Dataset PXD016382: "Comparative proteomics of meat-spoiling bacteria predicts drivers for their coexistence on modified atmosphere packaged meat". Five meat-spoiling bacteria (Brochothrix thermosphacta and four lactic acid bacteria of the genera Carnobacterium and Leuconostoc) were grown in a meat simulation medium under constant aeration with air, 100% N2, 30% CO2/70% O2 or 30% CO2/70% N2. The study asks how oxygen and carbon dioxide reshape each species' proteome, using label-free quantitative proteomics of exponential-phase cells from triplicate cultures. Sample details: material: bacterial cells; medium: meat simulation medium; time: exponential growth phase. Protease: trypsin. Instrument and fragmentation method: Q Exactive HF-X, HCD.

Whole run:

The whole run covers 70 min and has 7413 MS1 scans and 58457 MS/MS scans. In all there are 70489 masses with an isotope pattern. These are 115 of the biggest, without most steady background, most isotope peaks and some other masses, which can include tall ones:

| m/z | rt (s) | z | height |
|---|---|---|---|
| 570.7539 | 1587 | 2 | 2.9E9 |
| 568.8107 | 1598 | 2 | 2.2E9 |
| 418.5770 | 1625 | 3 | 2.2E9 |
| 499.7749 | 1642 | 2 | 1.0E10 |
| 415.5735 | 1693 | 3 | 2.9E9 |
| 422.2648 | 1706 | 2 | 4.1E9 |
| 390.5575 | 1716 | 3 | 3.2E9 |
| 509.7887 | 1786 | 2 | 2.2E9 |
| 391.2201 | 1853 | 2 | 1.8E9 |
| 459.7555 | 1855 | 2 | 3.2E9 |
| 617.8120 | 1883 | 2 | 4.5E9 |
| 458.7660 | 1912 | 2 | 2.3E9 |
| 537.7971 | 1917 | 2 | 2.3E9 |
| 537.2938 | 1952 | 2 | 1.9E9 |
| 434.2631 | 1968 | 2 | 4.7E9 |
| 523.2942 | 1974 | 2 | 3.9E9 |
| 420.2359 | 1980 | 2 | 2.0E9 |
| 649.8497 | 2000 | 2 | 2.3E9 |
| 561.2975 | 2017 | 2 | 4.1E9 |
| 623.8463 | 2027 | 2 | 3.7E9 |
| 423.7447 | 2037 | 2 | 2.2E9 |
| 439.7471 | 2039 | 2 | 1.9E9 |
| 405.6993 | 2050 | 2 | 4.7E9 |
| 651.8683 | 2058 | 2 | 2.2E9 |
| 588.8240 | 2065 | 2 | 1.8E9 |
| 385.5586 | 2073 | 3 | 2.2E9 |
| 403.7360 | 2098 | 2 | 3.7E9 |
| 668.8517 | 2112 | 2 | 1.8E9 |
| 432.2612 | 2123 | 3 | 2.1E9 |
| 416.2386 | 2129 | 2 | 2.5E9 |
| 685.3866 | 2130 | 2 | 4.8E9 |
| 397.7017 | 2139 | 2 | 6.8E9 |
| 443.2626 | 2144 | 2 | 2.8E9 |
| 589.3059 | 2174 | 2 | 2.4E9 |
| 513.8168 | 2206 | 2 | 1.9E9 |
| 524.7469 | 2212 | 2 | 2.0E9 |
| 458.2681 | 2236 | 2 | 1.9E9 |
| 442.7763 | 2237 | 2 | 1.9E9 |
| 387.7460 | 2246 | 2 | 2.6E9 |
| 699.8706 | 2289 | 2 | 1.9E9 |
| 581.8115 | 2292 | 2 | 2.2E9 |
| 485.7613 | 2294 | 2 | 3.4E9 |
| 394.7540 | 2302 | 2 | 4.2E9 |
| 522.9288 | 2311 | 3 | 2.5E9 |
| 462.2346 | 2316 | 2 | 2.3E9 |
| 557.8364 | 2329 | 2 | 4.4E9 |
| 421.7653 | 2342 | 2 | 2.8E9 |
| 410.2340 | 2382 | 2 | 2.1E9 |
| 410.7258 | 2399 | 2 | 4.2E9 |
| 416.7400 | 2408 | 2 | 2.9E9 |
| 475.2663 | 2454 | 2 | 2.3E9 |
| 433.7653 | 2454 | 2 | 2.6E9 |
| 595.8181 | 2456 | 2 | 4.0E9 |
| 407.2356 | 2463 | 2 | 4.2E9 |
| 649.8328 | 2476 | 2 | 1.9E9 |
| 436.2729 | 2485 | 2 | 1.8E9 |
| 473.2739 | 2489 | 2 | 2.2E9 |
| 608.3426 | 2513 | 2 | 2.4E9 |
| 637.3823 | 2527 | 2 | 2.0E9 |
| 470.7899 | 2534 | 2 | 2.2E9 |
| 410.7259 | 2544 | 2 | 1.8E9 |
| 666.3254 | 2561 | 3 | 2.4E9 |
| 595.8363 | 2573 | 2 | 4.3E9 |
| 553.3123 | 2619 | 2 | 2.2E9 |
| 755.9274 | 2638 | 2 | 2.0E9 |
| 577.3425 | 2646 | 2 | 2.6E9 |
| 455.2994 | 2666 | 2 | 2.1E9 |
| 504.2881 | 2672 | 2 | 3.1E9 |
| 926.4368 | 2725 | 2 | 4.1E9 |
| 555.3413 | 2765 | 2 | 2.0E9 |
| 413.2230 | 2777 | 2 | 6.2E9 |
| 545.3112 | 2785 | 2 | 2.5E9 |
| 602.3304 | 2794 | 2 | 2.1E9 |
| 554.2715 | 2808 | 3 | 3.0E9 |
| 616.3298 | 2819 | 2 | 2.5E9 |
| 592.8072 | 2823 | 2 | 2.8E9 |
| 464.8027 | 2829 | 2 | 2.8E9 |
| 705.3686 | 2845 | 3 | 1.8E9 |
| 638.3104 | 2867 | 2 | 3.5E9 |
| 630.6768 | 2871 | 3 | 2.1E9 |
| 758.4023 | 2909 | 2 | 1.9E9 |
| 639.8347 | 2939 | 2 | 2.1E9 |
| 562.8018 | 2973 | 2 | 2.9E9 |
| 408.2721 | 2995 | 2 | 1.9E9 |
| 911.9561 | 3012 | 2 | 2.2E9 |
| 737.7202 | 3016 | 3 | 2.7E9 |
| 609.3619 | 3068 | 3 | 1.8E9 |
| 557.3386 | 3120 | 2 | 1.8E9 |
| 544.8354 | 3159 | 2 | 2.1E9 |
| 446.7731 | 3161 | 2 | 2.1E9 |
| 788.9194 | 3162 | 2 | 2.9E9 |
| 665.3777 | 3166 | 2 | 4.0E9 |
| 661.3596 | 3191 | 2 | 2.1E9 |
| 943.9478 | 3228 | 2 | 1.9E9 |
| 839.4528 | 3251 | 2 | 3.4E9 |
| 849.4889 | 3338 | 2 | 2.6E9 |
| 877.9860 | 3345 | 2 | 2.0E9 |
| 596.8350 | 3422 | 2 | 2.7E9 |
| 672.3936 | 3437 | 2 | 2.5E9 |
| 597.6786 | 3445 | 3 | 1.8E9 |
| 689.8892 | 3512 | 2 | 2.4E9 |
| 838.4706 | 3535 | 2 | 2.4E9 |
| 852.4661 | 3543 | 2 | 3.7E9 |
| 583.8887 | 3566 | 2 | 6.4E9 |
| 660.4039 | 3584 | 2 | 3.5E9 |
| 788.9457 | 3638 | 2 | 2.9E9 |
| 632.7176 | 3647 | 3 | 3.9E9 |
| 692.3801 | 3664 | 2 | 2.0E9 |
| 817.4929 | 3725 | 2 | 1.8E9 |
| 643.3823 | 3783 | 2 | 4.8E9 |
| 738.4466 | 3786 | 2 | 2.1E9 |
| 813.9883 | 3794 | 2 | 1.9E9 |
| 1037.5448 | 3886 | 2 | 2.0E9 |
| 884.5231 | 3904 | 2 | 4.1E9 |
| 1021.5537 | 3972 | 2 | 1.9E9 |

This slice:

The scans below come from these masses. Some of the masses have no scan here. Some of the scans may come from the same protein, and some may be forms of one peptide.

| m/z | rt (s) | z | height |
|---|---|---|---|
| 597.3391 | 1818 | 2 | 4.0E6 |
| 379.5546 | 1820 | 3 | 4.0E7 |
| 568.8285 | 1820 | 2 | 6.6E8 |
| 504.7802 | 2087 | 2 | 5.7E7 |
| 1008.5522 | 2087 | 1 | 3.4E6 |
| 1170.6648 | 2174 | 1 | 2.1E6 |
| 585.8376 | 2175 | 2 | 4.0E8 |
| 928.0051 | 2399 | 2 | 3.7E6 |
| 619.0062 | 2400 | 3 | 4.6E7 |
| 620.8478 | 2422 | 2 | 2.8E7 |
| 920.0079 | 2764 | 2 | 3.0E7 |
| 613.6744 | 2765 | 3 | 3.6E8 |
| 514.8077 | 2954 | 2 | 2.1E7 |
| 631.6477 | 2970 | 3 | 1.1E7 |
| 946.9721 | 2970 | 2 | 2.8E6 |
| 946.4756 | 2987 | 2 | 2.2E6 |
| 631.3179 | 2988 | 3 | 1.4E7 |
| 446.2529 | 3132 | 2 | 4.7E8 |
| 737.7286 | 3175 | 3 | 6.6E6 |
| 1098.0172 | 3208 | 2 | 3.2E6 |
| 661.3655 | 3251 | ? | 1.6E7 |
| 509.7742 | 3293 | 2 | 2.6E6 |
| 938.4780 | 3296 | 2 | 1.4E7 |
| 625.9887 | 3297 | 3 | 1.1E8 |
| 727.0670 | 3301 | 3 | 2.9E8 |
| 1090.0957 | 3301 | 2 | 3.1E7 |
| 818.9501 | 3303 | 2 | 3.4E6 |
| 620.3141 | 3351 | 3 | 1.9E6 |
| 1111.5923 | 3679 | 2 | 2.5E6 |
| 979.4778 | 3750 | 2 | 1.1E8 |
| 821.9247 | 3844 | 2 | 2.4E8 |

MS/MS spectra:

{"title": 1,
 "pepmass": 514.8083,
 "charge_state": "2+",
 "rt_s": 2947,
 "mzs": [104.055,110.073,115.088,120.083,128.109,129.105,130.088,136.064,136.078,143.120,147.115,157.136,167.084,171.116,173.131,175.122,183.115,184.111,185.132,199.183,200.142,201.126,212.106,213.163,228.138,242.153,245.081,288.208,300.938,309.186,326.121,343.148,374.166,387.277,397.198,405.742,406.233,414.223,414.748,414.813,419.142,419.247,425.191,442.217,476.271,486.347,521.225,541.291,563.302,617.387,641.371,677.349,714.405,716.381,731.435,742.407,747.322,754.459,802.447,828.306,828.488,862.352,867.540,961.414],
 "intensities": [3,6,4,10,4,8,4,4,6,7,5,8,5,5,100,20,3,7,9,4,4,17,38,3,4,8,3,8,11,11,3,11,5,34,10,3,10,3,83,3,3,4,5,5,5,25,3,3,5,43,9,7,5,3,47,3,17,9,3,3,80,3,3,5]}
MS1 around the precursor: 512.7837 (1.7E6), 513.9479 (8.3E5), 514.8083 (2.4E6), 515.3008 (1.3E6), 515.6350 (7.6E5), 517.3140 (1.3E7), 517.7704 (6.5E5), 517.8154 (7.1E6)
Assigned peaks: 173.131 a2, 414.748 y7^2+, 828.488 y7, 731.435 y6, 617.387 y5, 212.106 internal PN, 387.277 y3, 486.347 y4, 175.122 y1, 201.126 b2, 343.148 internal PNM, 406.233 y7-NH3^2+, 288.208 y2, 184.111 internal PN-CO, 714.405 y6-NH3, 442.217 internal PNMV, 541.291 internal PNMVV, 183.115 b2-H2O, 104.055 Imm-M, 213.163 internal VI
Candidate peptides:
* SIPNMVVIR [99%]
Protein: Transketolase (tkt, A0A1D2K664)

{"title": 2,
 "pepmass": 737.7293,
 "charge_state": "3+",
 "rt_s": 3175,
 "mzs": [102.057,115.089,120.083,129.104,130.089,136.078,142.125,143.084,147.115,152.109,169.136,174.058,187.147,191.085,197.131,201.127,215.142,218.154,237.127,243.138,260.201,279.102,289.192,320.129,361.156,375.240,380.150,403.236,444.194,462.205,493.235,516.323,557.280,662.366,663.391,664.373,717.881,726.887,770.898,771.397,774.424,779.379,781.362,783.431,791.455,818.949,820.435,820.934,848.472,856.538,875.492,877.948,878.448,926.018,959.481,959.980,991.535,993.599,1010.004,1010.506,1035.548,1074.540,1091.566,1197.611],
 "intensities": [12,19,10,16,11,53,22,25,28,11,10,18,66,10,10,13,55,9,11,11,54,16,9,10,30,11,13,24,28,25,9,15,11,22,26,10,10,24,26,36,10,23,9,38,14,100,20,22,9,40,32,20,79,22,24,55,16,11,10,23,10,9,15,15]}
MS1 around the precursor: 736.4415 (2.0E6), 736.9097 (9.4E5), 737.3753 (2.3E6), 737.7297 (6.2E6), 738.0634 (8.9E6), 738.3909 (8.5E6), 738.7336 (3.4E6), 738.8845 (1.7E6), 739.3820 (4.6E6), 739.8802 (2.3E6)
Assigned peaks: 818.949 y15^2+, 856.538 y8, 783.431 y14^2+, 875.492 y16^2+, 361.156 b3, 444.194 b4-H2O, 462.205 b4, 143.084 b2, 726.887 y13^2+, 662.366 y12^2+, 926.018 y17^2+, 115.089 a2, 102.057 Imm-E, 993.599 y9, 557.280 b5-H2O, 375.240 y3, 717.881 y13-H2O^2+, 774.424 y14-H2O^2+
Candidate peptides:
* AAW(+31.99)TIALESQDHPTALVLSR [90%]
Protein: Transketolase (tkt, A0A1D2K664)

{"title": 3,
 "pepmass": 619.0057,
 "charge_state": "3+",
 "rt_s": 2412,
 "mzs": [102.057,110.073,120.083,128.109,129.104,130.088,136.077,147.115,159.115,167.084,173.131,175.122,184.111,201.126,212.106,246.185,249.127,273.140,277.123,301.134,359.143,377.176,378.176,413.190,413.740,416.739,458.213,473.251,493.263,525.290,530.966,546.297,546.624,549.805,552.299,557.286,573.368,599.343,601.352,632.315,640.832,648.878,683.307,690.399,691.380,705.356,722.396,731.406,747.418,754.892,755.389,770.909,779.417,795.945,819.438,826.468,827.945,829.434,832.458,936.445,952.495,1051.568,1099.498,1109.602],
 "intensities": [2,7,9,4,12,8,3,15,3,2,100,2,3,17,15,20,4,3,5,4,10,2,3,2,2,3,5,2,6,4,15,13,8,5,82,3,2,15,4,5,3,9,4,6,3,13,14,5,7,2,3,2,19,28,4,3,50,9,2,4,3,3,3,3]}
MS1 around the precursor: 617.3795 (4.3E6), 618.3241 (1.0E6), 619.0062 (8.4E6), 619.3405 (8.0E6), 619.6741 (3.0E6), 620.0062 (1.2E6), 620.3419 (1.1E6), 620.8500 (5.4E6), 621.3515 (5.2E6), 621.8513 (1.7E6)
Assigned peaks: 173.131 a2, 552.299 y15^3+, 827.945 y15^2+, 795.945 y15-CH4SO^2+, 246.185 y2, 779.417 y14^2+, 201.126 b2, 147.115 y1, 212.106 internal PN, 599.343 y11^2+, 722.396 y13^2+, 546.297 y5, 129.104 y1-H2O, 359.143 internal PNM(+15.99), 648.878 y12^2+, 130.088 y1-NH3, 747.418 y14-CH4SO^2+, 690.399 y13-CH4SO^2+, 493.263 y9^2+, 458.213 internal PNM(+15.99)V, 549.805 y10^2+, 819.438 y15-NH3^2+, 557.286 internal PNM(+15.99)VV, 184.111 internal PN-CO, 102.057 Imm-E, 770.909 y14-NH3^2+
Candidate peptides:
* SIPNM(+15.99)VVIRPADGNEVK [99%]
Protein: Transketolase (tkt, A0A1D2K664)

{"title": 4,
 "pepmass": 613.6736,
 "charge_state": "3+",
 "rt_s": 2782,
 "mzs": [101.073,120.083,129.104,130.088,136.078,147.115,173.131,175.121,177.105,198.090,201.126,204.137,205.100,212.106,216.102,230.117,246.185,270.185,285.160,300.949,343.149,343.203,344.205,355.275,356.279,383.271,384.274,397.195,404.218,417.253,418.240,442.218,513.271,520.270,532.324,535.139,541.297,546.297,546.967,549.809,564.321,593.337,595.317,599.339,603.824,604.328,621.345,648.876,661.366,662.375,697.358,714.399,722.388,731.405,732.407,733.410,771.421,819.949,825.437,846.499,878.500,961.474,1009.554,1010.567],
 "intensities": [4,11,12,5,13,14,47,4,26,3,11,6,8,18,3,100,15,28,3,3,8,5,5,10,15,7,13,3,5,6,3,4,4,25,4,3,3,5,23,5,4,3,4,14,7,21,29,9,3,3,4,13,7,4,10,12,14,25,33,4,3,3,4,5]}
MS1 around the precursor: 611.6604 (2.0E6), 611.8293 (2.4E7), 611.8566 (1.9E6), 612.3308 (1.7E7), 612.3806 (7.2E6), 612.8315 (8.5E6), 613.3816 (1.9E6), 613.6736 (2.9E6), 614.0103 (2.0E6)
Relative to scan 3, this peptide measures about 16.00 Da lighter. The peaks in common include scan 3's b2, y1, y2, y5, y10^2+, y11^2+ and y12^2+. Moved by the same mass, divided by the ion's charge: that scan's y13^2+ to 714.399, y14^2+ to 771.421, y15^2+ to 819.949, y15^3+ to 546.967.
Assigned peaks: 173.131 a2, 270.185 a3, 819.949 y15^2+, 546.967 y15^3+, 246.185 y2, 147.115 y1, 771.421 y14^2+, 599.339 y11^2+, 714.399 y13^2+, 129.104 y1-H2O, 201.126 b2, 648.876 y12^2+, 343.149 internal PNM, 549.809 y10^2+, 546.297 y5, 130.088 y1-NH3, 442.218 internal PNMV, 541.297 y10-NH3^2+
Candidate peptides:
* SIPNMVVIRPADGNEVK [99%]
Protein: Transketolase (tkt, A0A1D2K664)

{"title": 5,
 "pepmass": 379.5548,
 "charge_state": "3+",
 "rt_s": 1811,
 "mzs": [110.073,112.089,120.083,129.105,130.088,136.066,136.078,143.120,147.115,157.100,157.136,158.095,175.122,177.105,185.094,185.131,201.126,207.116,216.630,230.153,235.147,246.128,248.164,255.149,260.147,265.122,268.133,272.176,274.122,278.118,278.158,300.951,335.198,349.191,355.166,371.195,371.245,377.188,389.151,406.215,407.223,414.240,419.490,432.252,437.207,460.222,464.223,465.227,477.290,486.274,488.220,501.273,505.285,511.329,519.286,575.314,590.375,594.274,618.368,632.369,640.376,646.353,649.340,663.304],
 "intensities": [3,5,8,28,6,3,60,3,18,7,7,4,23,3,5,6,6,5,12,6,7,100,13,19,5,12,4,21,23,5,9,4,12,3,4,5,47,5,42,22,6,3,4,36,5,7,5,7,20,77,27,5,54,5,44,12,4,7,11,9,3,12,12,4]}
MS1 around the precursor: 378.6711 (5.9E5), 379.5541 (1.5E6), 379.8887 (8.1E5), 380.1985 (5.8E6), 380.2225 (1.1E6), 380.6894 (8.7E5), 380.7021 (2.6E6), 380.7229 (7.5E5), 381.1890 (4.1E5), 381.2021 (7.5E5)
Assigned peaks: 136.078 Imm-Y, 505.285 b5, 519.286 y5, 432.252 y4, 129.105 y1-H2O, 406.215 b4, 477.290 a5, 147.115 y1, 248.164 y2, 216.630 y4^2+, 335.198 y3, 618.368 b6, 632.369 y6, 230.153 y2-H2O, 130.088 y1-NH3, 377.188 internal GGYV, 260.147 y5^2+, 501.273 y5-H2O, 278.118 internal GGY, 590.375 a6, 414.240 y4-H2O
Candidate peptides:
* KGGYVISPSTK [99%]
Protein: Transketolase (tkt, A0A1D2K664)

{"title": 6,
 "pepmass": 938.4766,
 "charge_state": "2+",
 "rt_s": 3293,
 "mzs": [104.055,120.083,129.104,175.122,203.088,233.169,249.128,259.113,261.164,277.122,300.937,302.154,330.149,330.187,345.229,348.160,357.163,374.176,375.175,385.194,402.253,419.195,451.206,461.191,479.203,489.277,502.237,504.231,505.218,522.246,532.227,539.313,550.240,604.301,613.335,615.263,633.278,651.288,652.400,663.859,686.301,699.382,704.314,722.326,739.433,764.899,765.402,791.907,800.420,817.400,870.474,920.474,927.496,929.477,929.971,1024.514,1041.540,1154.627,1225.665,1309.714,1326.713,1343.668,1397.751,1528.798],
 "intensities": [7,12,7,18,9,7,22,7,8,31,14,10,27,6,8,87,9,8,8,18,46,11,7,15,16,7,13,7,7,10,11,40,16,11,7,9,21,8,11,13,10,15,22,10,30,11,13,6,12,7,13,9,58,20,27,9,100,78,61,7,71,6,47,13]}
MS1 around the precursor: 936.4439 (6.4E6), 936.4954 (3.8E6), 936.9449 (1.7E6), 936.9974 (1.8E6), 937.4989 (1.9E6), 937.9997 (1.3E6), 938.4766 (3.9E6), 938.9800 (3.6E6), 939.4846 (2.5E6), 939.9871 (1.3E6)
Assigned peaks: 1041.540 y10, 348.160 b3, 1154.627 y11, 1326.713 y13, 1225.665 y12, 927.496 y9, 1397.751 y14, 402.253 y4, 539.313 y5, 277.122 b2, 739.433 y7, 929.971 p-NH3^2+, 330.149 b3-H2O, 249.128 a2, 704.314 b7-H2O, 633.278 b6-H2O, 929.477 p-H2O^2+, 175.122 y1, 550.240 b5, 479.203 b4, 461.191 b4-H2O, 699.382 y14^2+, 765.402 y15^2+ iso1, 663.859 y13^2+, 870.474 y8, 1528.798 y15, 120.083 Imm-F, 800.420 y16^2+, 652.400 y6, 764.899 y15^2+, 532.227 b5-H2O, 522.246 a5, 722.326 b7, 1024.514 y10-NH3, 203.088 internal AM, 375.175 internal AMAT, 651.288 b6, 345.229 y3, 817.400 b8-H2O, 104.055 Imm-M, 259.113 b2-H2O, 451.206 a4, 613.335 y12^2+, 791.907 y16-NH3^2+
Candidate peptides:
* EFAMATALNGMSLHGGLR [99%]
Protein: Transketolase (tkt, A0A1D2K664)

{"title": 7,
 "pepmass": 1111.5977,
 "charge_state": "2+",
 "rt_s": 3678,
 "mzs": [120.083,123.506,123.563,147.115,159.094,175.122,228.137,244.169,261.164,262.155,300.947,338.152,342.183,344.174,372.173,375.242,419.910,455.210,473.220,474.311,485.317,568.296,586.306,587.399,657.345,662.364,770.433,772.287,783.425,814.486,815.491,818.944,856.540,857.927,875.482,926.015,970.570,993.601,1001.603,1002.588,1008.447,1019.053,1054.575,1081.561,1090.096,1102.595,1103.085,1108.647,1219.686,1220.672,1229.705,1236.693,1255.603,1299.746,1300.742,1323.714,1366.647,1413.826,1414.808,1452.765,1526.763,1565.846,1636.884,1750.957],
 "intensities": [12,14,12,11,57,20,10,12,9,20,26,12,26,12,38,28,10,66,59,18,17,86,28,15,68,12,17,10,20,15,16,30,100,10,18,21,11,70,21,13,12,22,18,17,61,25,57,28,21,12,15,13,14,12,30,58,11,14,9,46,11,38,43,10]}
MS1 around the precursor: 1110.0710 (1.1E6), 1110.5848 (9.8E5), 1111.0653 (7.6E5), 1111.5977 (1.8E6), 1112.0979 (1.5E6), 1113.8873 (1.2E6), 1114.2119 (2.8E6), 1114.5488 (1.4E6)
Relative to scan 2, the neutral mass is about 11.01 Da heavier. The peaks in common include that scan's y3, y8, y9, y12^2+, y14^2+, y15^2+, y16^2+ and y17^2+. Moved by the same mass: scan 2's b3 to 372.173, b4 to 473.220.
Assigned peaks: 856.540 y8, 568.296 b5-H2O, 993.601 y9, 657.345 b6, 455.210 b4-H2O, 473.220 b4, 1323.714 y12, 159.094 Imm-W, 1103.085 p-NH3^2+, 1452.765 y13, 1636.884 y15, 372.173 b3, 1565.846 y14, 818.944 y15^2+, 586.306 b5, 375.242 y3, 1102.595 p-H2O^2+, 1019.053 y18^2+, 926.015 y17^2+, 783.425 y14^2+, 262.155 y2, 175.122 y1, 875.482 y16^2+, 474.311 y4, 1054.575 y19^2+, 770.433 b7, 587.399 y5, 1236.693 y11, 344.174 a3, 662.364 y12^2+, 1366.647 b12
Candidate peptides:
* (+43.01)-AAWTIALESQDHPTALVLSR [90%]
Protein: Transketolase (tkt, A0A1D2K664)

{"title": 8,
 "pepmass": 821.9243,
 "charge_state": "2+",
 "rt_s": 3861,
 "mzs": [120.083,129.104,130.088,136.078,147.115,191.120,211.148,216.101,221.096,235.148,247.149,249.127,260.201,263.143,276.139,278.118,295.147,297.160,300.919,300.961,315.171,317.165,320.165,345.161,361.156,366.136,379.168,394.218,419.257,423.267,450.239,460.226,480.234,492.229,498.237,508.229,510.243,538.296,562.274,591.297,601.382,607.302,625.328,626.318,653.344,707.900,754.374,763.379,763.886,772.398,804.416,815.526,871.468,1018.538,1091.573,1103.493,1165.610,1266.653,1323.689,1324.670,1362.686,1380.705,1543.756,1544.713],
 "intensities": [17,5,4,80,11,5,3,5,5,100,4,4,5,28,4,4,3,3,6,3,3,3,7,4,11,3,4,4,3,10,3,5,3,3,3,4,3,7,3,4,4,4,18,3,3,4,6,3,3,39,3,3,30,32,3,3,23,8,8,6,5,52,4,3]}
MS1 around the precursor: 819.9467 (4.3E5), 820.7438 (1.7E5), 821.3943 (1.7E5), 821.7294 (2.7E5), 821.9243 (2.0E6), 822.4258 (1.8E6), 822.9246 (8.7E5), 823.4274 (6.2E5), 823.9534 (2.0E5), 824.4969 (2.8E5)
Assigned peaks: 235.148 a2, 136.078 Imm-Y, 1380.705 y12, 772.398 y6, 1018.538 y8, 871.468 y7, 263.143 b2, 1165.610 y9, 625.328 y5, 120.083 Imm-F, 147.115 y1, 423.267 y3, 1323.689 y11, 1266.653 y10, 538.296 y4, 320.165 b3, 260.201 y2, 129.104 y1-H2O, 221.096 internal YG, 216.101 internal GGT, 1362.686 y12-H2O, 460.226 b5-H2O, 379.168 internal YGGT, 278.118 internal YGG, 607.302 b6-H2O, 1543.756 y13, 130.088 y1-NH3, 249.127 internal TF, 247.149 internal FV, 394.218 internal FFV, 295.147 internal FF, 763.886 y13-H2O^2+ iso1, 763.379 y13-H2O^2+, 653.344 y11-H2O^2+, 366.136 internal SDY
Candidate peptides:
* VYGGTFFVFSDYLK [99%]
Protein: Transketolase (tkt, A0A1D2K664)

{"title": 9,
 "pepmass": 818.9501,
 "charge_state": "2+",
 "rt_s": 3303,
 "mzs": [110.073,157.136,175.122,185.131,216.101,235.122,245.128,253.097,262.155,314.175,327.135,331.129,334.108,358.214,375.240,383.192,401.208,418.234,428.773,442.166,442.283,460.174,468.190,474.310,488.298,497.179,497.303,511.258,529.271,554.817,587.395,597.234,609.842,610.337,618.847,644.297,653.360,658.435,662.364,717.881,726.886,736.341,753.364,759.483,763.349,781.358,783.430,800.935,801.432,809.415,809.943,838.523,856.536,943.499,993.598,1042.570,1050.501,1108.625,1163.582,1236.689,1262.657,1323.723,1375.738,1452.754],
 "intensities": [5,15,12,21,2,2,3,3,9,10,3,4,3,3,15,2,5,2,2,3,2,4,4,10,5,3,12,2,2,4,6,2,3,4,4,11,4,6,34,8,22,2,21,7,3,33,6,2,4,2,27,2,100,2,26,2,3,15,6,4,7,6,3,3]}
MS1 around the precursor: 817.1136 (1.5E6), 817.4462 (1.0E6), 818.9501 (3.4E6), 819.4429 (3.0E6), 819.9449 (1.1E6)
Relative to scan 2, this peptide measures about 574.28 Da lighter. The peaks in common include scan 2's y3, y8, y9, y12^2+, y13^2+ and y14^2+.
Assigned peaks: 856.536 y8, 662.364 y12^2+, 781.358 b7, 809.943 p-H2O^2+, 993.598 y9, 726.886 y13^2+, 753.364 a7, 185.131 b2, 1108.625 y10, 157.136 a2, 375.240 y3, 175.122 y1, 497.303 y9^2+, 644.297 b6, 474.310 y4, 314.175 b3, 262.155 y2, 717.881 y13-H2O^2+, 759.483 y7, 1262.657 b12, 587.395 y5, 1323.723 y12, 783.430 y14^2+, 658.435 y6, 1163.582 b11, 488.298 y9-H2O^2+, 110.073 Imm-H, 401.208 b4, 1236.689 y11, 460.174 internal ESQD, 331.129 internal SQD, 618.847 y11^2+, 468.190 internal SQDH, 610.337 y11-NH3^2+, 653.360 y12-H2O^2+, 554.817 y10^2+, 245.128 y2-NH3, 609.842 y11-H2O^2+, 1050.501 b10, 1375.738 b13, 763.349 b7-H2O, 358.214 y3-NH3, 253.097 internal DH, 1452.754 y13, 529.271 b5, 428.773 y8^2+, 838.523 y8-H2O, 235.122 internal HP, 216.101 internal SQ, 511.258 b5-H2O
Candidate peptides:
* ALESQDHPTALVLSR [99%]
Protein: Transketolase (tkt, A0A1D2K664)

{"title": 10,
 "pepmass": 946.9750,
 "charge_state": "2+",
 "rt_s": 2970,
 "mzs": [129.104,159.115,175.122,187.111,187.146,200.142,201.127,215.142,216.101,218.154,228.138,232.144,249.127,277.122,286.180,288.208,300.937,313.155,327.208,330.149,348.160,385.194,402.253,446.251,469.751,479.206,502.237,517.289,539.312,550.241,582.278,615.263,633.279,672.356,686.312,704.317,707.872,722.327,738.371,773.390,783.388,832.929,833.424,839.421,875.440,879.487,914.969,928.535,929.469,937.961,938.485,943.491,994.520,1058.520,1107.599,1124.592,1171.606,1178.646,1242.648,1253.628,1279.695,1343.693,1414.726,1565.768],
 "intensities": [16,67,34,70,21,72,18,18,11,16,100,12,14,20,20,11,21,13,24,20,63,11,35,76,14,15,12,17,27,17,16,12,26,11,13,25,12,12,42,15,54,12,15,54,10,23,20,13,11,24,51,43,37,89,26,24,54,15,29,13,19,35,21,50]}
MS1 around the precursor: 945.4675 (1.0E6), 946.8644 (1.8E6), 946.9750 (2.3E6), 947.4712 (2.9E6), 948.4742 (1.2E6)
Compared with scan 6, this peptide measures about 17.00 Da heavier. Recurring here: that scan's b2, b3, b4, b5, b7, y1, y4 and y5. Shifted by that mass, divided by the ion's charge: scan 6's y10 to 1058.520, y11 to 1171.606, y12 to 1242.648, y13 to 1343.693, y13^2+ to 672.356.
Assigned peaks: 228.138 internal GGL, 1058.520 y10, 348.160 b3, 1171.606 y11, 943.491 y9, 994.520 y10-CH4SO, 1343.693 y13, 402.253 y4, 175.122 y1, 1242.648 y12, 539.312 y5, 633.279 b6-H2O, 704.317 b7-H2O, 937.961 p-H2O^2+, 879.487 y9-CH4SO, 1414.726 y14, 330.149 b3-H2O, 914.969 p-CH4SO^2+, 277.122 b2, 286.180 internal TAL, 1279.695 y13-CH4SO, 550.241 b5, 773.390 y15^2+, 1178.646 y12-CH4SO, 479.206 b4, 249.127 a2, 707.872 y14^2+, 722.327 b7, 672.356 y13^2+, 288.208 y2
Candidate peptides:
* EFAMATALN(+0.98)GM(+15.99)SLHGGLR [90%]
Protein: Transketolase (tkt, A0A1D2K664)

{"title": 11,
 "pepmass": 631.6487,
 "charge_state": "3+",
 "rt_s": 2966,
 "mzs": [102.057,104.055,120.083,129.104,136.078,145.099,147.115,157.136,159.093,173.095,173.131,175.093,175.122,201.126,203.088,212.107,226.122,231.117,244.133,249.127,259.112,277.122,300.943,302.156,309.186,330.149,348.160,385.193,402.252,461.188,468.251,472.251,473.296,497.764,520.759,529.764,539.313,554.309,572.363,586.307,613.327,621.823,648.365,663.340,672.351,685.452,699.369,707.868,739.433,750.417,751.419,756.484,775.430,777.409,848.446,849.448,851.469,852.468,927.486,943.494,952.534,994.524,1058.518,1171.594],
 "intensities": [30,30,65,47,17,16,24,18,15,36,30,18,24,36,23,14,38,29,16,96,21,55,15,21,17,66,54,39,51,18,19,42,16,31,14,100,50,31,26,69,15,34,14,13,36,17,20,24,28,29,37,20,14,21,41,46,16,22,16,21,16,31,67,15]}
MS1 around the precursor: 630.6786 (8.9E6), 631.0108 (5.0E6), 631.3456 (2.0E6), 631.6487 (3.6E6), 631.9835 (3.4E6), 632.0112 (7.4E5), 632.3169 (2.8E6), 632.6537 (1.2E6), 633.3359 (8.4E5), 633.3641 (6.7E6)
Same neutral mass as scan 10, in a different charge state and at about the same time. Recurring here: scan 10's b3, y1, y4, y5, y9, y10, y13^2+ and y14^2+.
Assigned peaks: 529.764 y10^2+, 249.127 a2, 586.307 y11^2+, 1058.518 y10, 330.149 b3-H2O, 120.083 Imm-F, 277.122 b2, 348.160 b3, 402.252 y4, 539.313 y5, 472.251 y9^2+, 226.122 internal ATA-H2O, 672.351 y13^2+, 201.126 internal SL, 173.095 internal AT, 621.823 y12^2+, 554.309 y11-CH4SO^2+, 994.524 y10-CH4SO, 497.764 y10-CH4SO^2+, 104.055 Imm-M, 102.057 a1, 173.131 internal SL-CO, 739.433 y7, 175.122 y1, 707.868 y14^2+, 203.088 internal AM, 259.112 b2-H2O, 943.494 y9, 461.188 b4-H2O, 175.093 internal AM-CO, 145.099 internal AT-CO, 244.133 internal ATA, 520.759 y10-H2O^2+, 663.340 y13-H2O^2+
Candidate peptides:
* EFAMATALN(+0.98)GM(+15.99)SLHGGLR [99%]
Protein: Transketolase (tkt, A0A1D2K664)

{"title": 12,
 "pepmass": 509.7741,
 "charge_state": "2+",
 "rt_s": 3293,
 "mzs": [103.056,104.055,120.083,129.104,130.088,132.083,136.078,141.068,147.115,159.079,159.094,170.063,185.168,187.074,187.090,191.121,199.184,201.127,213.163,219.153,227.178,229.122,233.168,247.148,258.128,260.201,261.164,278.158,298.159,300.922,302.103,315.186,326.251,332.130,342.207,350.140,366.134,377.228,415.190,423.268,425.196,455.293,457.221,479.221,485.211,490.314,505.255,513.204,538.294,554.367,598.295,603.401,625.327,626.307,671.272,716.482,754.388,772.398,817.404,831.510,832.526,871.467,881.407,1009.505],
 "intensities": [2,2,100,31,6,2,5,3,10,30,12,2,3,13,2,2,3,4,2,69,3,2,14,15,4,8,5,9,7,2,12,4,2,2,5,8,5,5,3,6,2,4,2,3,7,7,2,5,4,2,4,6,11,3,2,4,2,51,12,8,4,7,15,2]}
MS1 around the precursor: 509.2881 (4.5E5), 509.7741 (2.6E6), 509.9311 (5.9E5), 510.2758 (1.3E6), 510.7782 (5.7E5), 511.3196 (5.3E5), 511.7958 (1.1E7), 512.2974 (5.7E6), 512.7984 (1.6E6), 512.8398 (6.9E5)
Relative to scan 8, the neutral mass is about 624.30 Da lighter. The peaks in common include that scan's y1, y2, y3, y4, y5, y6 and y7.
Assigned peaks: 120.083 Imm-F, 219.153 a2, 772.398 y6, 129.104 y1-H2O, 247.148 b2, 625.327 y5, 147.115 y1, 350.140 internal FSD, 260.201 y2, 871.467 y7, 423.268 y3, 130.088 y1-NH3, 366.134 internal SDY, 136.078 Imm-Y, 513.204 internal FSDY, 538.294 y4, 479.221 internal SDYL, 754.388 y6-H2O, 332.130 internal FSD-H2O
Candidate peptides:
* FVFSDYLK [99%]
Protein: Transketolase (tkt, A0A1D2K664)

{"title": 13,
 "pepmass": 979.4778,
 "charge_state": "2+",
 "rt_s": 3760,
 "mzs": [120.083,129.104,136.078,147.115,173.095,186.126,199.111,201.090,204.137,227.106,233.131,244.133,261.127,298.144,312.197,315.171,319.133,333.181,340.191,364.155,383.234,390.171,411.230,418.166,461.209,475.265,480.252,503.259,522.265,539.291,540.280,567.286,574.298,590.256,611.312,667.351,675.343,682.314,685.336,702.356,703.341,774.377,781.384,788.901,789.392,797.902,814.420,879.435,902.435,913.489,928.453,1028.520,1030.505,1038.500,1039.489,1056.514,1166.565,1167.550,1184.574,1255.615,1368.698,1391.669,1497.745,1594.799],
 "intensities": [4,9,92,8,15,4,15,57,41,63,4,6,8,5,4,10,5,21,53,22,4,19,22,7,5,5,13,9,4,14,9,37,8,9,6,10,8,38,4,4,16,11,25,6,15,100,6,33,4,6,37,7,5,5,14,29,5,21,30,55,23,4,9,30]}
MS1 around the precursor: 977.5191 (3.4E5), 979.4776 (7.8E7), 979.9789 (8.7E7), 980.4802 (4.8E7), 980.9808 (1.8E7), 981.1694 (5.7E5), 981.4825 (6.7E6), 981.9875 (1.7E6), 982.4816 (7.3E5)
Assigned peaks: 797.902 y14^2+, 136.078 Imm-Y, 227.106 internal PE, 201.090 b2, 1255.615 y11, 340.191 internal PEL, 204.137 y2, 682.314 y6, 928.453 y8, 567.286 y5, 879.435 y15^2+, 1184.574 y10, 1594.799 y14, 1056.514 y9, 781.384 y7, 1368.698 y12, 364.155 b3, 411.230 internal PELA, 333.181 y3, 1167.550 y10-NH3, 390.171 internal EYP, 703.341 b6, 173.095 a2, 199.111 internal PE-CO, 789.392 y14-NH3^2+, 1039.489 y9-NH3, 539.291 internal PELAQ, 480.252 y4, 774.377 b7, 667.351 internal PELAQQ, 315.171 y3-H2O, 1497.745 y13, 129.104 y1-H2O, 590.256 b5, 503.259 internal YPEL, 675.343 a6, 147.115 y1, 261.127 internal YP, 788.901 y14-H2O^2+, 1166.565 y10-H2O, 1030.505 b9, 1038.500 y9-H2O, 461.209 b4, 186.126 y2-H2O, 120.083 Imm-F, 902.435 b8, 1391.669 b12, 233.131 internal YP-CO
Candidate peptides:
* AEYPELAQQFVDSFEGK [99%]
Protein: Transketolase (tkt, A0A1D2K664)

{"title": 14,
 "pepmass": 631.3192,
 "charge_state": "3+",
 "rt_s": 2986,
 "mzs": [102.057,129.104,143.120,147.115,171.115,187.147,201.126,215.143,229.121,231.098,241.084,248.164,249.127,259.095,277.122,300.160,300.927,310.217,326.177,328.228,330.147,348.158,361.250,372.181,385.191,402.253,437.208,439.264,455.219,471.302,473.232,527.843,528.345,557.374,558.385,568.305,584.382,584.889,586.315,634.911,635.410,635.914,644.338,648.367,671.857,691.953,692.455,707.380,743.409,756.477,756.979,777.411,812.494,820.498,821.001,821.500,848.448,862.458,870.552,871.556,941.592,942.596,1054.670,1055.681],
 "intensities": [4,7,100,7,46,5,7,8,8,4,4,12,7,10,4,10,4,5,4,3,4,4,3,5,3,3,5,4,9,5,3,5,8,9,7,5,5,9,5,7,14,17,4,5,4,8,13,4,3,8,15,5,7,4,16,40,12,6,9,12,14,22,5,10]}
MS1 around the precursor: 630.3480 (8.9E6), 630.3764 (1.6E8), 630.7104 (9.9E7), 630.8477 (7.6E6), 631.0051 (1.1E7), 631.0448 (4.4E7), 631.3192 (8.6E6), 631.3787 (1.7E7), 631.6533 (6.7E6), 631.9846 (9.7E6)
Relative to scan 11, this peptide measures about 0.99 Da lighter. Recurring here: scan 11's b2, b3 and y4. Moved by the same mass, divided by the ion's charge: that scan's y13^2+ to 671.857, y14^2+ to 707.380.
Assigned peaks: 249.127 a2, 330.147 b3-H2O, 277.122 b2, 102.057 a1, 707.380 y14^2+, 671.857 y13^2+, 348.158 b3, 402.253 y4
Candidate peptides:
* EFAMATALNGM(+15.99)SLHGGLR [90%]
Protein: Transketolase (tkt, A0A1D2K664)

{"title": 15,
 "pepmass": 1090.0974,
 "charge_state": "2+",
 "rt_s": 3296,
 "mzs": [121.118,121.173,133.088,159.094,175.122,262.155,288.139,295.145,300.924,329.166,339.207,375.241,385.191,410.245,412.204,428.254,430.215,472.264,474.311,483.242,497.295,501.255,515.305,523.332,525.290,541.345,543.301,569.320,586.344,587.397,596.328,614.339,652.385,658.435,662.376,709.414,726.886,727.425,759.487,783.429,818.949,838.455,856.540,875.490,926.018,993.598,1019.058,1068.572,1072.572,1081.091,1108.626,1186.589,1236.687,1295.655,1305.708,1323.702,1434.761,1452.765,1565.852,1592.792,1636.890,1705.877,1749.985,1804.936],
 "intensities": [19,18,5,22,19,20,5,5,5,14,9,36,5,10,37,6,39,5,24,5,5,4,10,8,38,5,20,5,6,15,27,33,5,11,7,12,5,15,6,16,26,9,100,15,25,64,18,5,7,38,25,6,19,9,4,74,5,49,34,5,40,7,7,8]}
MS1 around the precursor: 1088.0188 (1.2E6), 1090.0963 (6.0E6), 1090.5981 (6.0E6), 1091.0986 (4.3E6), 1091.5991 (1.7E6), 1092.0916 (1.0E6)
Against scan 2, the neutral mass is about 31.99 Da lighter. Shared peaks include scan 2's y3, y8, y9, y13^2+, y14^2+, y15^2+, y16^2+ and y17^2+. Moved by the same mass: scan 2's b3 to 329.166, b4 to 430.215.
Assigned peaks: 856.540 y8, 993.598 y9, 1452.765 y13, 1636.890 y15, 430.215 b4, 525.290 b5-H2O, 1081.091 p-H2O^2+, 412.204 b4-H2O, 375.241 y3, 1565.852 y14, 614.339 b6, 596.328 b6-H2O, 818.949 y15^2+, 926.018 y17^2+, 1108.626 y10, 474.311 y4, 159.094 Imm-W, 262.155 y2, 543.301 b5, 175.122 y1, 1236.687 y11, 1019.058 y18^2+, 783.429 y14^2+, 875.490 y16^2+, 587.397 y5, 727.425 b7, 329.166 b3, 709.414 b7-H2O, 658.435 y6, 515.305 a5, 838.455 b8-H2O, 1804.936 b17, 1749.985 y16, 1705.877 b16, 586.344 a6, 759.487 y7, 1186.589 b11, 1434.761 y13-H2O, 1592.792 b15, 726.886 y13^2+, 472.264 internal AWTI, 288.139 internal WT, 1305.708 y12-H2O
Candidate peptides:
* AAWTIALESQDHPTALVLSR [99%]
Protein: Transketolase (tkt, A0A1D2K664)

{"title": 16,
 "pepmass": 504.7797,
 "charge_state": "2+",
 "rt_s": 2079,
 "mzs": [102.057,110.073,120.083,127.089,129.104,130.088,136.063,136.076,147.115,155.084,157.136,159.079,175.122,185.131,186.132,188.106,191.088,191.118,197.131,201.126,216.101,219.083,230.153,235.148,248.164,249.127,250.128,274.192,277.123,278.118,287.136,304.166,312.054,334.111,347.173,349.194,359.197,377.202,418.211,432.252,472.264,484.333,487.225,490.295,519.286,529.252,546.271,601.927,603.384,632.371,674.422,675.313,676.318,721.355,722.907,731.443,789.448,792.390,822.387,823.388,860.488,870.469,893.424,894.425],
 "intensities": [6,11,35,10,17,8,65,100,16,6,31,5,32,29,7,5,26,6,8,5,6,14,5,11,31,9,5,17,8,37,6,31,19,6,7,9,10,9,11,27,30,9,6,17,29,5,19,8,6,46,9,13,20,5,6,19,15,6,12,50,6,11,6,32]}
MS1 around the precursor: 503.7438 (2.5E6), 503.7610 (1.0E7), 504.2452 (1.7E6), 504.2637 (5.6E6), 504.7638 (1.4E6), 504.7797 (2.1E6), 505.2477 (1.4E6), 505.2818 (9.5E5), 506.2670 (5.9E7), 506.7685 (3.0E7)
Compared with scan 5, this peptide measures about 128.10 Da lighter. Shared peaks include that scan's y1, y2, y4, y5 and y6. Shifted by that mass: scan 5's b4 to 278.118 (b3 here).
Assigned peaks: 136.076 Imm-Y, 632.371 y6, 278.118 b3, 248.164 y2, 472.264 b5-H2O, 519.286 y5, 432.252 y4, 731.443 y7, 129.104 y1-H2O, 147.115 y1, 130.088 y1-NH3, 230.153 y2-H2O
Candidate peptides:
* GGYVISPSTK [99%]
Protein: Transketolase (tkt, A0A1D2K664)
Probably co-isolated: IAFEQAGDR (2+, m/z 503.76): 175.122 y1, 185.131 b2, 347.173 y3, 418.211 y4, 546.271 y5, 675.313 y6, 822.387 y7, 893.424 y8

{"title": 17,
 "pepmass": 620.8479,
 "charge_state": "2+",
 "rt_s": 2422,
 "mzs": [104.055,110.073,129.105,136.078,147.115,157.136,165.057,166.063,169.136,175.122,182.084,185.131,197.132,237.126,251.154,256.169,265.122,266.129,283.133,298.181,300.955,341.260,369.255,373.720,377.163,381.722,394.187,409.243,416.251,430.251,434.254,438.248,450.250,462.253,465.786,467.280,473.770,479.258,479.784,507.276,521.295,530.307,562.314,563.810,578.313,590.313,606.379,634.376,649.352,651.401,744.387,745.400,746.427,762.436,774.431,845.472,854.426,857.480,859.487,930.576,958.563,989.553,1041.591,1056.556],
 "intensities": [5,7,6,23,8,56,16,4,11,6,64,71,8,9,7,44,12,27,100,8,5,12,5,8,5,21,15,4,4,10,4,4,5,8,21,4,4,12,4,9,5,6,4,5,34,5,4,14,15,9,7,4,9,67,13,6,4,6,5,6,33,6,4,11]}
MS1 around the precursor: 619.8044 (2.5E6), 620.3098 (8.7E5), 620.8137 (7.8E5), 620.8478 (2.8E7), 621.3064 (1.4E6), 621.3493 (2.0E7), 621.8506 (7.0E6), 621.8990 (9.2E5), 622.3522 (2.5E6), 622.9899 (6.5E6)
Assigned peaks: 283.133 y2, 185.131 b2, 762.436 b7, 182.084 y1, 157.136 a2, 256.169 b3, 958.563 b9, 266.129 internal QH, 136.078 Imm-Y, 381.722 b7^2+, 394.187 internal QHQ, 634.376 b6, 479.258 y4, 265.122 y2-H2O, 341.260 a4, 169.136 internal PV-CO, 1056.556 y9, 430.251 b8^2+, 507.276 internal IQHQ, 298.181 internal PVT, 197.132 internal PV, 462.253 internal HQPV, 110.073 Imm-H, 530.307 b10^2+, 859.487 b8, 450.250 internal AIQH, 369.255 b4, 606.379 a6, 479.784 b9^2+, 1041.591 b10-H2O, 854.426 y7-H2O
Candidate peptides:
* LAAIQHQPVTY [99%]
Protein: Transketolase (tkt, A0A1D2K664)

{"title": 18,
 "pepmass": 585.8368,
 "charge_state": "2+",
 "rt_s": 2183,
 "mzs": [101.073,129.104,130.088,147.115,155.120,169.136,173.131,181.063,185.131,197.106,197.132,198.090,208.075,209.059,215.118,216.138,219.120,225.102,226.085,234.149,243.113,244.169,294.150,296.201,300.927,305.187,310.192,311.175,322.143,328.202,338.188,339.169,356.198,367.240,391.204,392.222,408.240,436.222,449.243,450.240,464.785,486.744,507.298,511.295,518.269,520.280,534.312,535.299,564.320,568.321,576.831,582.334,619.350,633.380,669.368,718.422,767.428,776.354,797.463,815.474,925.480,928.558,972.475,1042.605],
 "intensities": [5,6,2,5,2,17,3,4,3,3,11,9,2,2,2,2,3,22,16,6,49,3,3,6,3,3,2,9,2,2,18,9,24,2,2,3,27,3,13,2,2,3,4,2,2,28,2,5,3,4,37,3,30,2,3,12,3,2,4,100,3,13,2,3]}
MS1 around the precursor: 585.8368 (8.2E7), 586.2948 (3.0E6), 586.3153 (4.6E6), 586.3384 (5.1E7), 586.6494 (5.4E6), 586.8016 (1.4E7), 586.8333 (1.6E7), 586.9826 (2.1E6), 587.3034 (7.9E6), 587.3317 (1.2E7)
Assigned peaks: 815.474 y9, 243.113 b2, 576.831 p-H2O^2+, 619.350 y7, 520.280 y6, 408.240 y9^2+, 356.198 b3, 225.102 b2-H2O, 338.188 b3-H2O, 169.136 internal PV-CO, 226.085 b2-NH3, 449.243 y5, 928.558 y10, 718.422 y8, 197.132 internal PV, 339.169 b3-NH3, 129.104 y1-H2O, 234.149 y2, 296.201 internal PVV, 101.073 a1, 535.299 b5-NH3, 147.115 y1, 797.463 y9-H2O, 305.187 y3, 436.222 b4-NH3, 392.222 y4, 1042.605 y11, 328.202 a3, 633.380 b6-H2O, 464.785 y10^2+, 367.240 internal PVVA, 534.312 b5-H2O, 511.295 internal PVVAGS, 215.118 a2, 130.088 y1-NH3, 216.138 y2-H2O
Candidate peptides:
* QNLPVVAGSASK [99%]
Protein: Transketolase (tkt, A0A1D2K664)

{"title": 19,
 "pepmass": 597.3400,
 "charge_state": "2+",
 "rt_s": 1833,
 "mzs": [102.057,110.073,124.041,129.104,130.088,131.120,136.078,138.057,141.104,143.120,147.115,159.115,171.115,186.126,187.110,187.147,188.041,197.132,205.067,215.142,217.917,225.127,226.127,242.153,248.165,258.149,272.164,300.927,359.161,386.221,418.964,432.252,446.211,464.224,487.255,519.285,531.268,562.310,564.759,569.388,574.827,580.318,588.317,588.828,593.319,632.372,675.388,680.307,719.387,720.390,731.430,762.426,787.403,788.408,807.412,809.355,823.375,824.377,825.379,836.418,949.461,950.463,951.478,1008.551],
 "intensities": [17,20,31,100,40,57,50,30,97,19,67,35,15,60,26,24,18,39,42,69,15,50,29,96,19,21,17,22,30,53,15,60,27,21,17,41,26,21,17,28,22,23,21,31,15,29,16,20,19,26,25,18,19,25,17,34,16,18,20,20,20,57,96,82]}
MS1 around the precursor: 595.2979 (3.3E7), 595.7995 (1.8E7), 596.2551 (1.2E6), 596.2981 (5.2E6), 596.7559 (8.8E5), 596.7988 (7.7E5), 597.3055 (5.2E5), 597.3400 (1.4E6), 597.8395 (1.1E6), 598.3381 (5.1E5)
Relative to scan 5, the neutral mass is about 57.02 Da heavier. The peaks in common include scan 5's y1, y2, y4, y5 and y6. Shifted by that mass: that scan's b5 to 562.310, b6 to 675.388.
Assigned peaks: 129.104 y1-H2O, 1008.551 y10, 147.115 y1, 186.126 b1, 432.252 y4, 136.078 Imm-Y, 519.285 y5, 130.088 y1-NH3, 588.828 p-NH3^2+, 632.372 y6, 446.211 b4-NH3, 562.310 b5, 248.165 y2, 762.426 b7, 675.388 b6
Candidate peptides:
* (+57.02)-KGGYVISPSTK [75%]
Protein: Transketolase (tkt, A0A1D2K664), if the peptide is right

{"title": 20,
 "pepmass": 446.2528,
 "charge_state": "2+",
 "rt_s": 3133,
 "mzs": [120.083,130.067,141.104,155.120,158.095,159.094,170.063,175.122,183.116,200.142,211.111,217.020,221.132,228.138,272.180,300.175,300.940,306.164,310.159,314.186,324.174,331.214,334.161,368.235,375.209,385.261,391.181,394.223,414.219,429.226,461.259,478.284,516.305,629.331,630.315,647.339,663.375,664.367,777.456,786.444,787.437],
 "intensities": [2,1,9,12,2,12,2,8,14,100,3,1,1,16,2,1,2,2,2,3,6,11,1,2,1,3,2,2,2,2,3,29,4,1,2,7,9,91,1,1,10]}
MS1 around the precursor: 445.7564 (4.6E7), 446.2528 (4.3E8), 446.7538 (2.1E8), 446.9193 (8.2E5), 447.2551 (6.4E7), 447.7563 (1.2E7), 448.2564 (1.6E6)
Assigned peaks: 200.142 a2, 664.367 y5, 478.284 y4, 228.138 b2, 159.094 Imm-W, 331.214 y3, 175.122 y1, 647.339 y5-NH3, 324.174 y5-NH3^2+, 211.111 b2-NH3, 314.186 y3-NH3, 461.259 y4-NH3, 414.219 b3, 306.164 internal WF-CO, 120.083 Imm-F, 158.095 y1-NH3, 272.180 internal IW-CO, 391.181 internal WFG, 334.161 internal WF, 777.456 y6, 300.175 internal IW
Candidate peptides:
* NIWFGVR [98%]
Protein: Transketolase (tkt, A0A1D2K664)

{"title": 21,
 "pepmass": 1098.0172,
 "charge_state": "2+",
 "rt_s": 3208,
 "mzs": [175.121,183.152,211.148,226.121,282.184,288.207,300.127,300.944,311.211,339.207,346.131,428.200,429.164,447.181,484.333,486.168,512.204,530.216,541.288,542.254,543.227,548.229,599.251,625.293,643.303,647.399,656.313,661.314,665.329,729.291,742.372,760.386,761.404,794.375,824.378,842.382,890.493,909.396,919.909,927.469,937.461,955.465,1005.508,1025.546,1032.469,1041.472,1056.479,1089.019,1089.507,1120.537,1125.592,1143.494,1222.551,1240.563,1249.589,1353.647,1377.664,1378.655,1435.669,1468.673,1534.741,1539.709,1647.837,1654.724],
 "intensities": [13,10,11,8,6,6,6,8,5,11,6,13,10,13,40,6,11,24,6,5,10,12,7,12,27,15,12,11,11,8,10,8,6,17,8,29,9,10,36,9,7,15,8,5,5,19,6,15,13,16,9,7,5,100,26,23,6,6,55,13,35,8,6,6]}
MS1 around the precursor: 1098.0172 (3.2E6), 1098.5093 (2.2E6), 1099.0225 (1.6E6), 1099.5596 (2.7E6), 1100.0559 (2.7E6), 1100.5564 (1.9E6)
Assigned peaks: 1240.563 y12, 919.909 y17-H2O^2+, 842.382 b8, 1353.647 y13, 1041.472 y20^2+, 794.375 y8, 1089.019 p-H2O^2+, 955.465 b9, 175.121 y1, 1089.507 p-NH3^2+, 428.200 internal PAGW(+15.99), 1468.673 y14, 656.313 b6, 665.329 y7, 211.148 b2, 339.207 b4, 183.152 a2, 909.396 y9, 543.227 internal PAGW(+15.99)D, 927.469 a9, 1539.709 y15, 226.121 internal PAG, 937.461 b9-H2O, 541.288 b5, 282.184 b3, 1654.724 y16, 1056.479 y10, 1222.551 y12-H2O, 311.211 a4, 1032.469 y20-H2O^2+
Candidate peptides:
* LPAGW(+15.99)DADLPSFDEGSSTASR [90%]
Protein: Transketolase (tkt, A0A1D2K664)

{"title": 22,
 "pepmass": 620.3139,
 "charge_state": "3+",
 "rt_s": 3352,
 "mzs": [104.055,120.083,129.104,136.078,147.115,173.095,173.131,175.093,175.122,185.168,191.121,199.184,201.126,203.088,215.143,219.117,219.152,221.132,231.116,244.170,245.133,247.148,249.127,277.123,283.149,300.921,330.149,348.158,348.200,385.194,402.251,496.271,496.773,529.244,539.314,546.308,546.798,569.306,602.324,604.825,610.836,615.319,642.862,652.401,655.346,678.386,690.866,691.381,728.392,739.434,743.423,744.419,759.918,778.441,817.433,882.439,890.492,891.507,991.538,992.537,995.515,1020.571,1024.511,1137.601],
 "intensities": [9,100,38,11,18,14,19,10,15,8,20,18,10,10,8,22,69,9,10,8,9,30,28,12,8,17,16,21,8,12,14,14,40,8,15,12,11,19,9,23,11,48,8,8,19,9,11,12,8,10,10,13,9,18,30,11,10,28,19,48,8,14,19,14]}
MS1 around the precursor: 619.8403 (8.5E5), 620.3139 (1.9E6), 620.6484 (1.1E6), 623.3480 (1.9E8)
Relative to scan 6, the neutral mass is about 17.02 Da lighter. Recurring here: that scan's b2, b3, y1, y4, y5, y6 and y7. Shifted by that mass, divided by the ion's charge: scan 6's y10 to 1024.511, y11 to 1137.601, y12^2+ to 604.825, y13^2+ to 655.346, y14^2+ to 690.866.
Assigned peaks: 120.083 Imm-F, 249.127 a2, 604.825 y12^2+, 348.158 b3, 655.346 y13^2+, 1024.511 y10, 569.306 y11^2+, 330.149 b3-H2O, 175.122 y1, 539.314 y5, 402.251 y4, 1137.601 y11, 277.123 b2, 690.866 y14^2+, 739.434 y7, 104.055 Imm-M, 652.401 y6
Candidate peptides:
* EFAMATALN(-17.03)GMSLHGGLR [70%]
Protein: Transketolase (tkt, A0A1D2K664), if the peptide is right

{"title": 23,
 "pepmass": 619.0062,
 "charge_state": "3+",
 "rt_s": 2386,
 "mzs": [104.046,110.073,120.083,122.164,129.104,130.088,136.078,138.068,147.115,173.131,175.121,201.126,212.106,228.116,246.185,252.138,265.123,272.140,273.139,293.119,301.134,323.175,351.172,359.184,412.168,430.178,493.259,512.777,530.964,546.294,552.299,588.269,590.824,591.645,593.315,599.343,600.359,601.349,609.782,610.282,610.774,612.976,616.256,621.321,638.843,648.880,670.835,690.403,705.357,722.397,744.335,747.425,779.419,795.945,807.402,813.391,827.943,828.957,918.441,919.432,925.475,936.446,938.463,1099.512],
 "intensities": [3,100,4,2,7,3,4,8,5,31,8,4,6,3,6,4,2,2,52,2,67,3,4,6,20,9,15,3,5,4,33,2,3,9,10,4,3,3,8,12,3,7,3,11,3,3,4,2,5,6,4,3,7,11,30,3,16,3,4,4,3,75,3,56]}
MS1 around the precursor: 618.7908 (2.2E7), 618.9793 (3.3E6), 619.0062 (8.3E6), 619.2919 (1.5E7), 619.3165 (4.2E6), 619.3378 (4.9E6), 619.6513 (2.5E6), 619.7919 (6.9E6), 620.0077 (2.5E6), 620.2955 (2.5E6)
Same precursor as scan 3 and at about the same time. Shared peaks include scan 3's y5, y9^2+, y11^2+, y12^2+, y13^2+, y14^2+, y15^2+ and y15^3+.
Assigned peaks: 552.299 y15^3+, 173.131 a2, 827.943 y15^2+, 493.259 y9^2+, 795.945 y15-CH4SO^2+, 129.104 y1-H2O, 779.419 y14^2+, 246.185 y2, 722.397 y13^2+, 147.115 y1, 599.343 y11^2+, 201.126 b2, 546.294 y5, 648.880 y12^2+, 590.824 y11-NH3^2+, 130.088 y1-NH3
Candidate peptides:
* SIPNM(+15.99)VVIRPADGNEVK [90%]
Protein: Transketolase (tkt, A0A1D2K664)
Probably co-isolated: HYEWQGFNR (2+, m/z 618.79): 175.121 y1, 301.134 b2, 430.178 b3, 621.321 y5, 807.402 y6, 936.446 y7, 1099.512 y8

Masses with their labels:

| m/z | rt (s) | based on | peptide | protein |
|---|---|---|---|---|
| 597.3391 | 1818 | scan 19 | (+57.02)-KGGYVISPSTK (uncertain) | tkt, if the peptide is right |
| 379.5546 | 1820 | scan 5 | KGGYVISPSTK | tkt |
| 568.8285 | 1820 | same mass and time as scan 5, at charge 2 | KGGYVISPSTK | tkt |
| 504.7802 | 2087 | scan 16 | GGYVISPSTK | tkt |
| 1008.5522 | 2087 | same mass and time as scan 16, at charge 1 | GGYVISPSTK | tkt |
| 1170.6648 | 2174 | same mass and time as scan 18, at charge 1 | QNLPVVAGSASK | tkt |
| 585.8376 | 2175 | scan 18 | QNLPVVAGSASK | tkt |
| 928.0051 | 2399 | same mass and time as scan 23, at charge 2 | SIPNM(+15.99)VVIRPADGNEVK | tkt |
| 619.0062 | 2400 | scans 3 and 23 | SIPNM(+15.99)VVIRPADGNEVK | tkt |
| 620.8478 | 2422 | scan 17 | LAAIQHQPVTY | tkt |
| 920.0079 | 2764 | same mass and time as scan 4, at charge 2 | SIPNMVVIRPADGNEVK | tkt |
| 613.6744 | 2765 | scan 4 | SIPNMVVIRPADGNEVK | tkt |
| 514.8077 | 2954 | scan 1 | SIPNMVVIR | tkt |
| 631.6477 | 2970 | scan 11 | EFAMATALN(+0.98)GM(+15.99)SLHGGLR | tkt |
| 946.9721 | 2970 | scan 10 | EFAMATALN(+0.98)GM(+15.99)SLHGGLR | tkt |
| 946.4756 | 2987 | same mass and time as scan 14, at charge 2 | EFAMATALNGM(+15.99)SLHGGLR | tkt |
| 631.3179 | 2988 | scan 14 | EFAMATALNGM(+15.99)SLHGGLR | tkt |
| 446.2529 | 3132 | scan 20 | NIWFGVR | tkt |
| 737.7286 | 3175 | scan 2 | AAW(+31.99)TIALESQDHPTALVLSR | tkt |
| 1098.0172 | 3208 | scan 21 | LPAGW(+15.99)DADLPSFDEGSSTASR | tkt |
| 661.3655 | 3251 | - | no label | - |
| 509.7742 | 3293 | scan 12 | FVFSDYLK | tkt |
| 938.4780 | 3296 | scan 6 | EFAMATALNGMSLHGGLR | tkt |
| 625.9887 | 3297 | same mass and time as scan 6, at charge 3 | EFAMATALNGMSLHGGLR | tkt |
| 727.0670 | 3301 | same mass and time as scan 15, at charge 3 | AAWTIALESQDHPTALVLSR | tkt |
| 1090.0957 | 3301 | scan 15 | AAWTIALESQDHPTALVLSR | tkt |
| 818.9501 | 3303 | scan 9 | ALESQDHPTALVLSR | tkt |
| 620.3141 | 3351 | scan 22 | EFAMATALN(-17.03)GMSLHGGLR (uncertain) | tkt, if the peptide is right |
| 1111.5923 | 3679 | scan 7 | (+43.01)-AAWTIALESQDHPTALVLSR | tkt |
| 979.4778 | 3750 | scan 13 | AEYPELAQQFVDSFEGK | tkt |
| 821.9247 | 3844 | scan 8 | VYGGTFFVFSDYLK | tkt |

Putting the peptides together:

- Scans 1, 2, 3, 4, 5, 6, 7, 8, 9, 10, 11, 12, 13, 14, 15, 16, 17, 18, 20, 21 and 23: 14 peptides of Transketolase (tkt, A0A1D2K664). These scans cover residues 319-356, 403-441, 446-456, 483-531 and 538-548 of its 663 residues. Scans 19 and 22 may belong here too.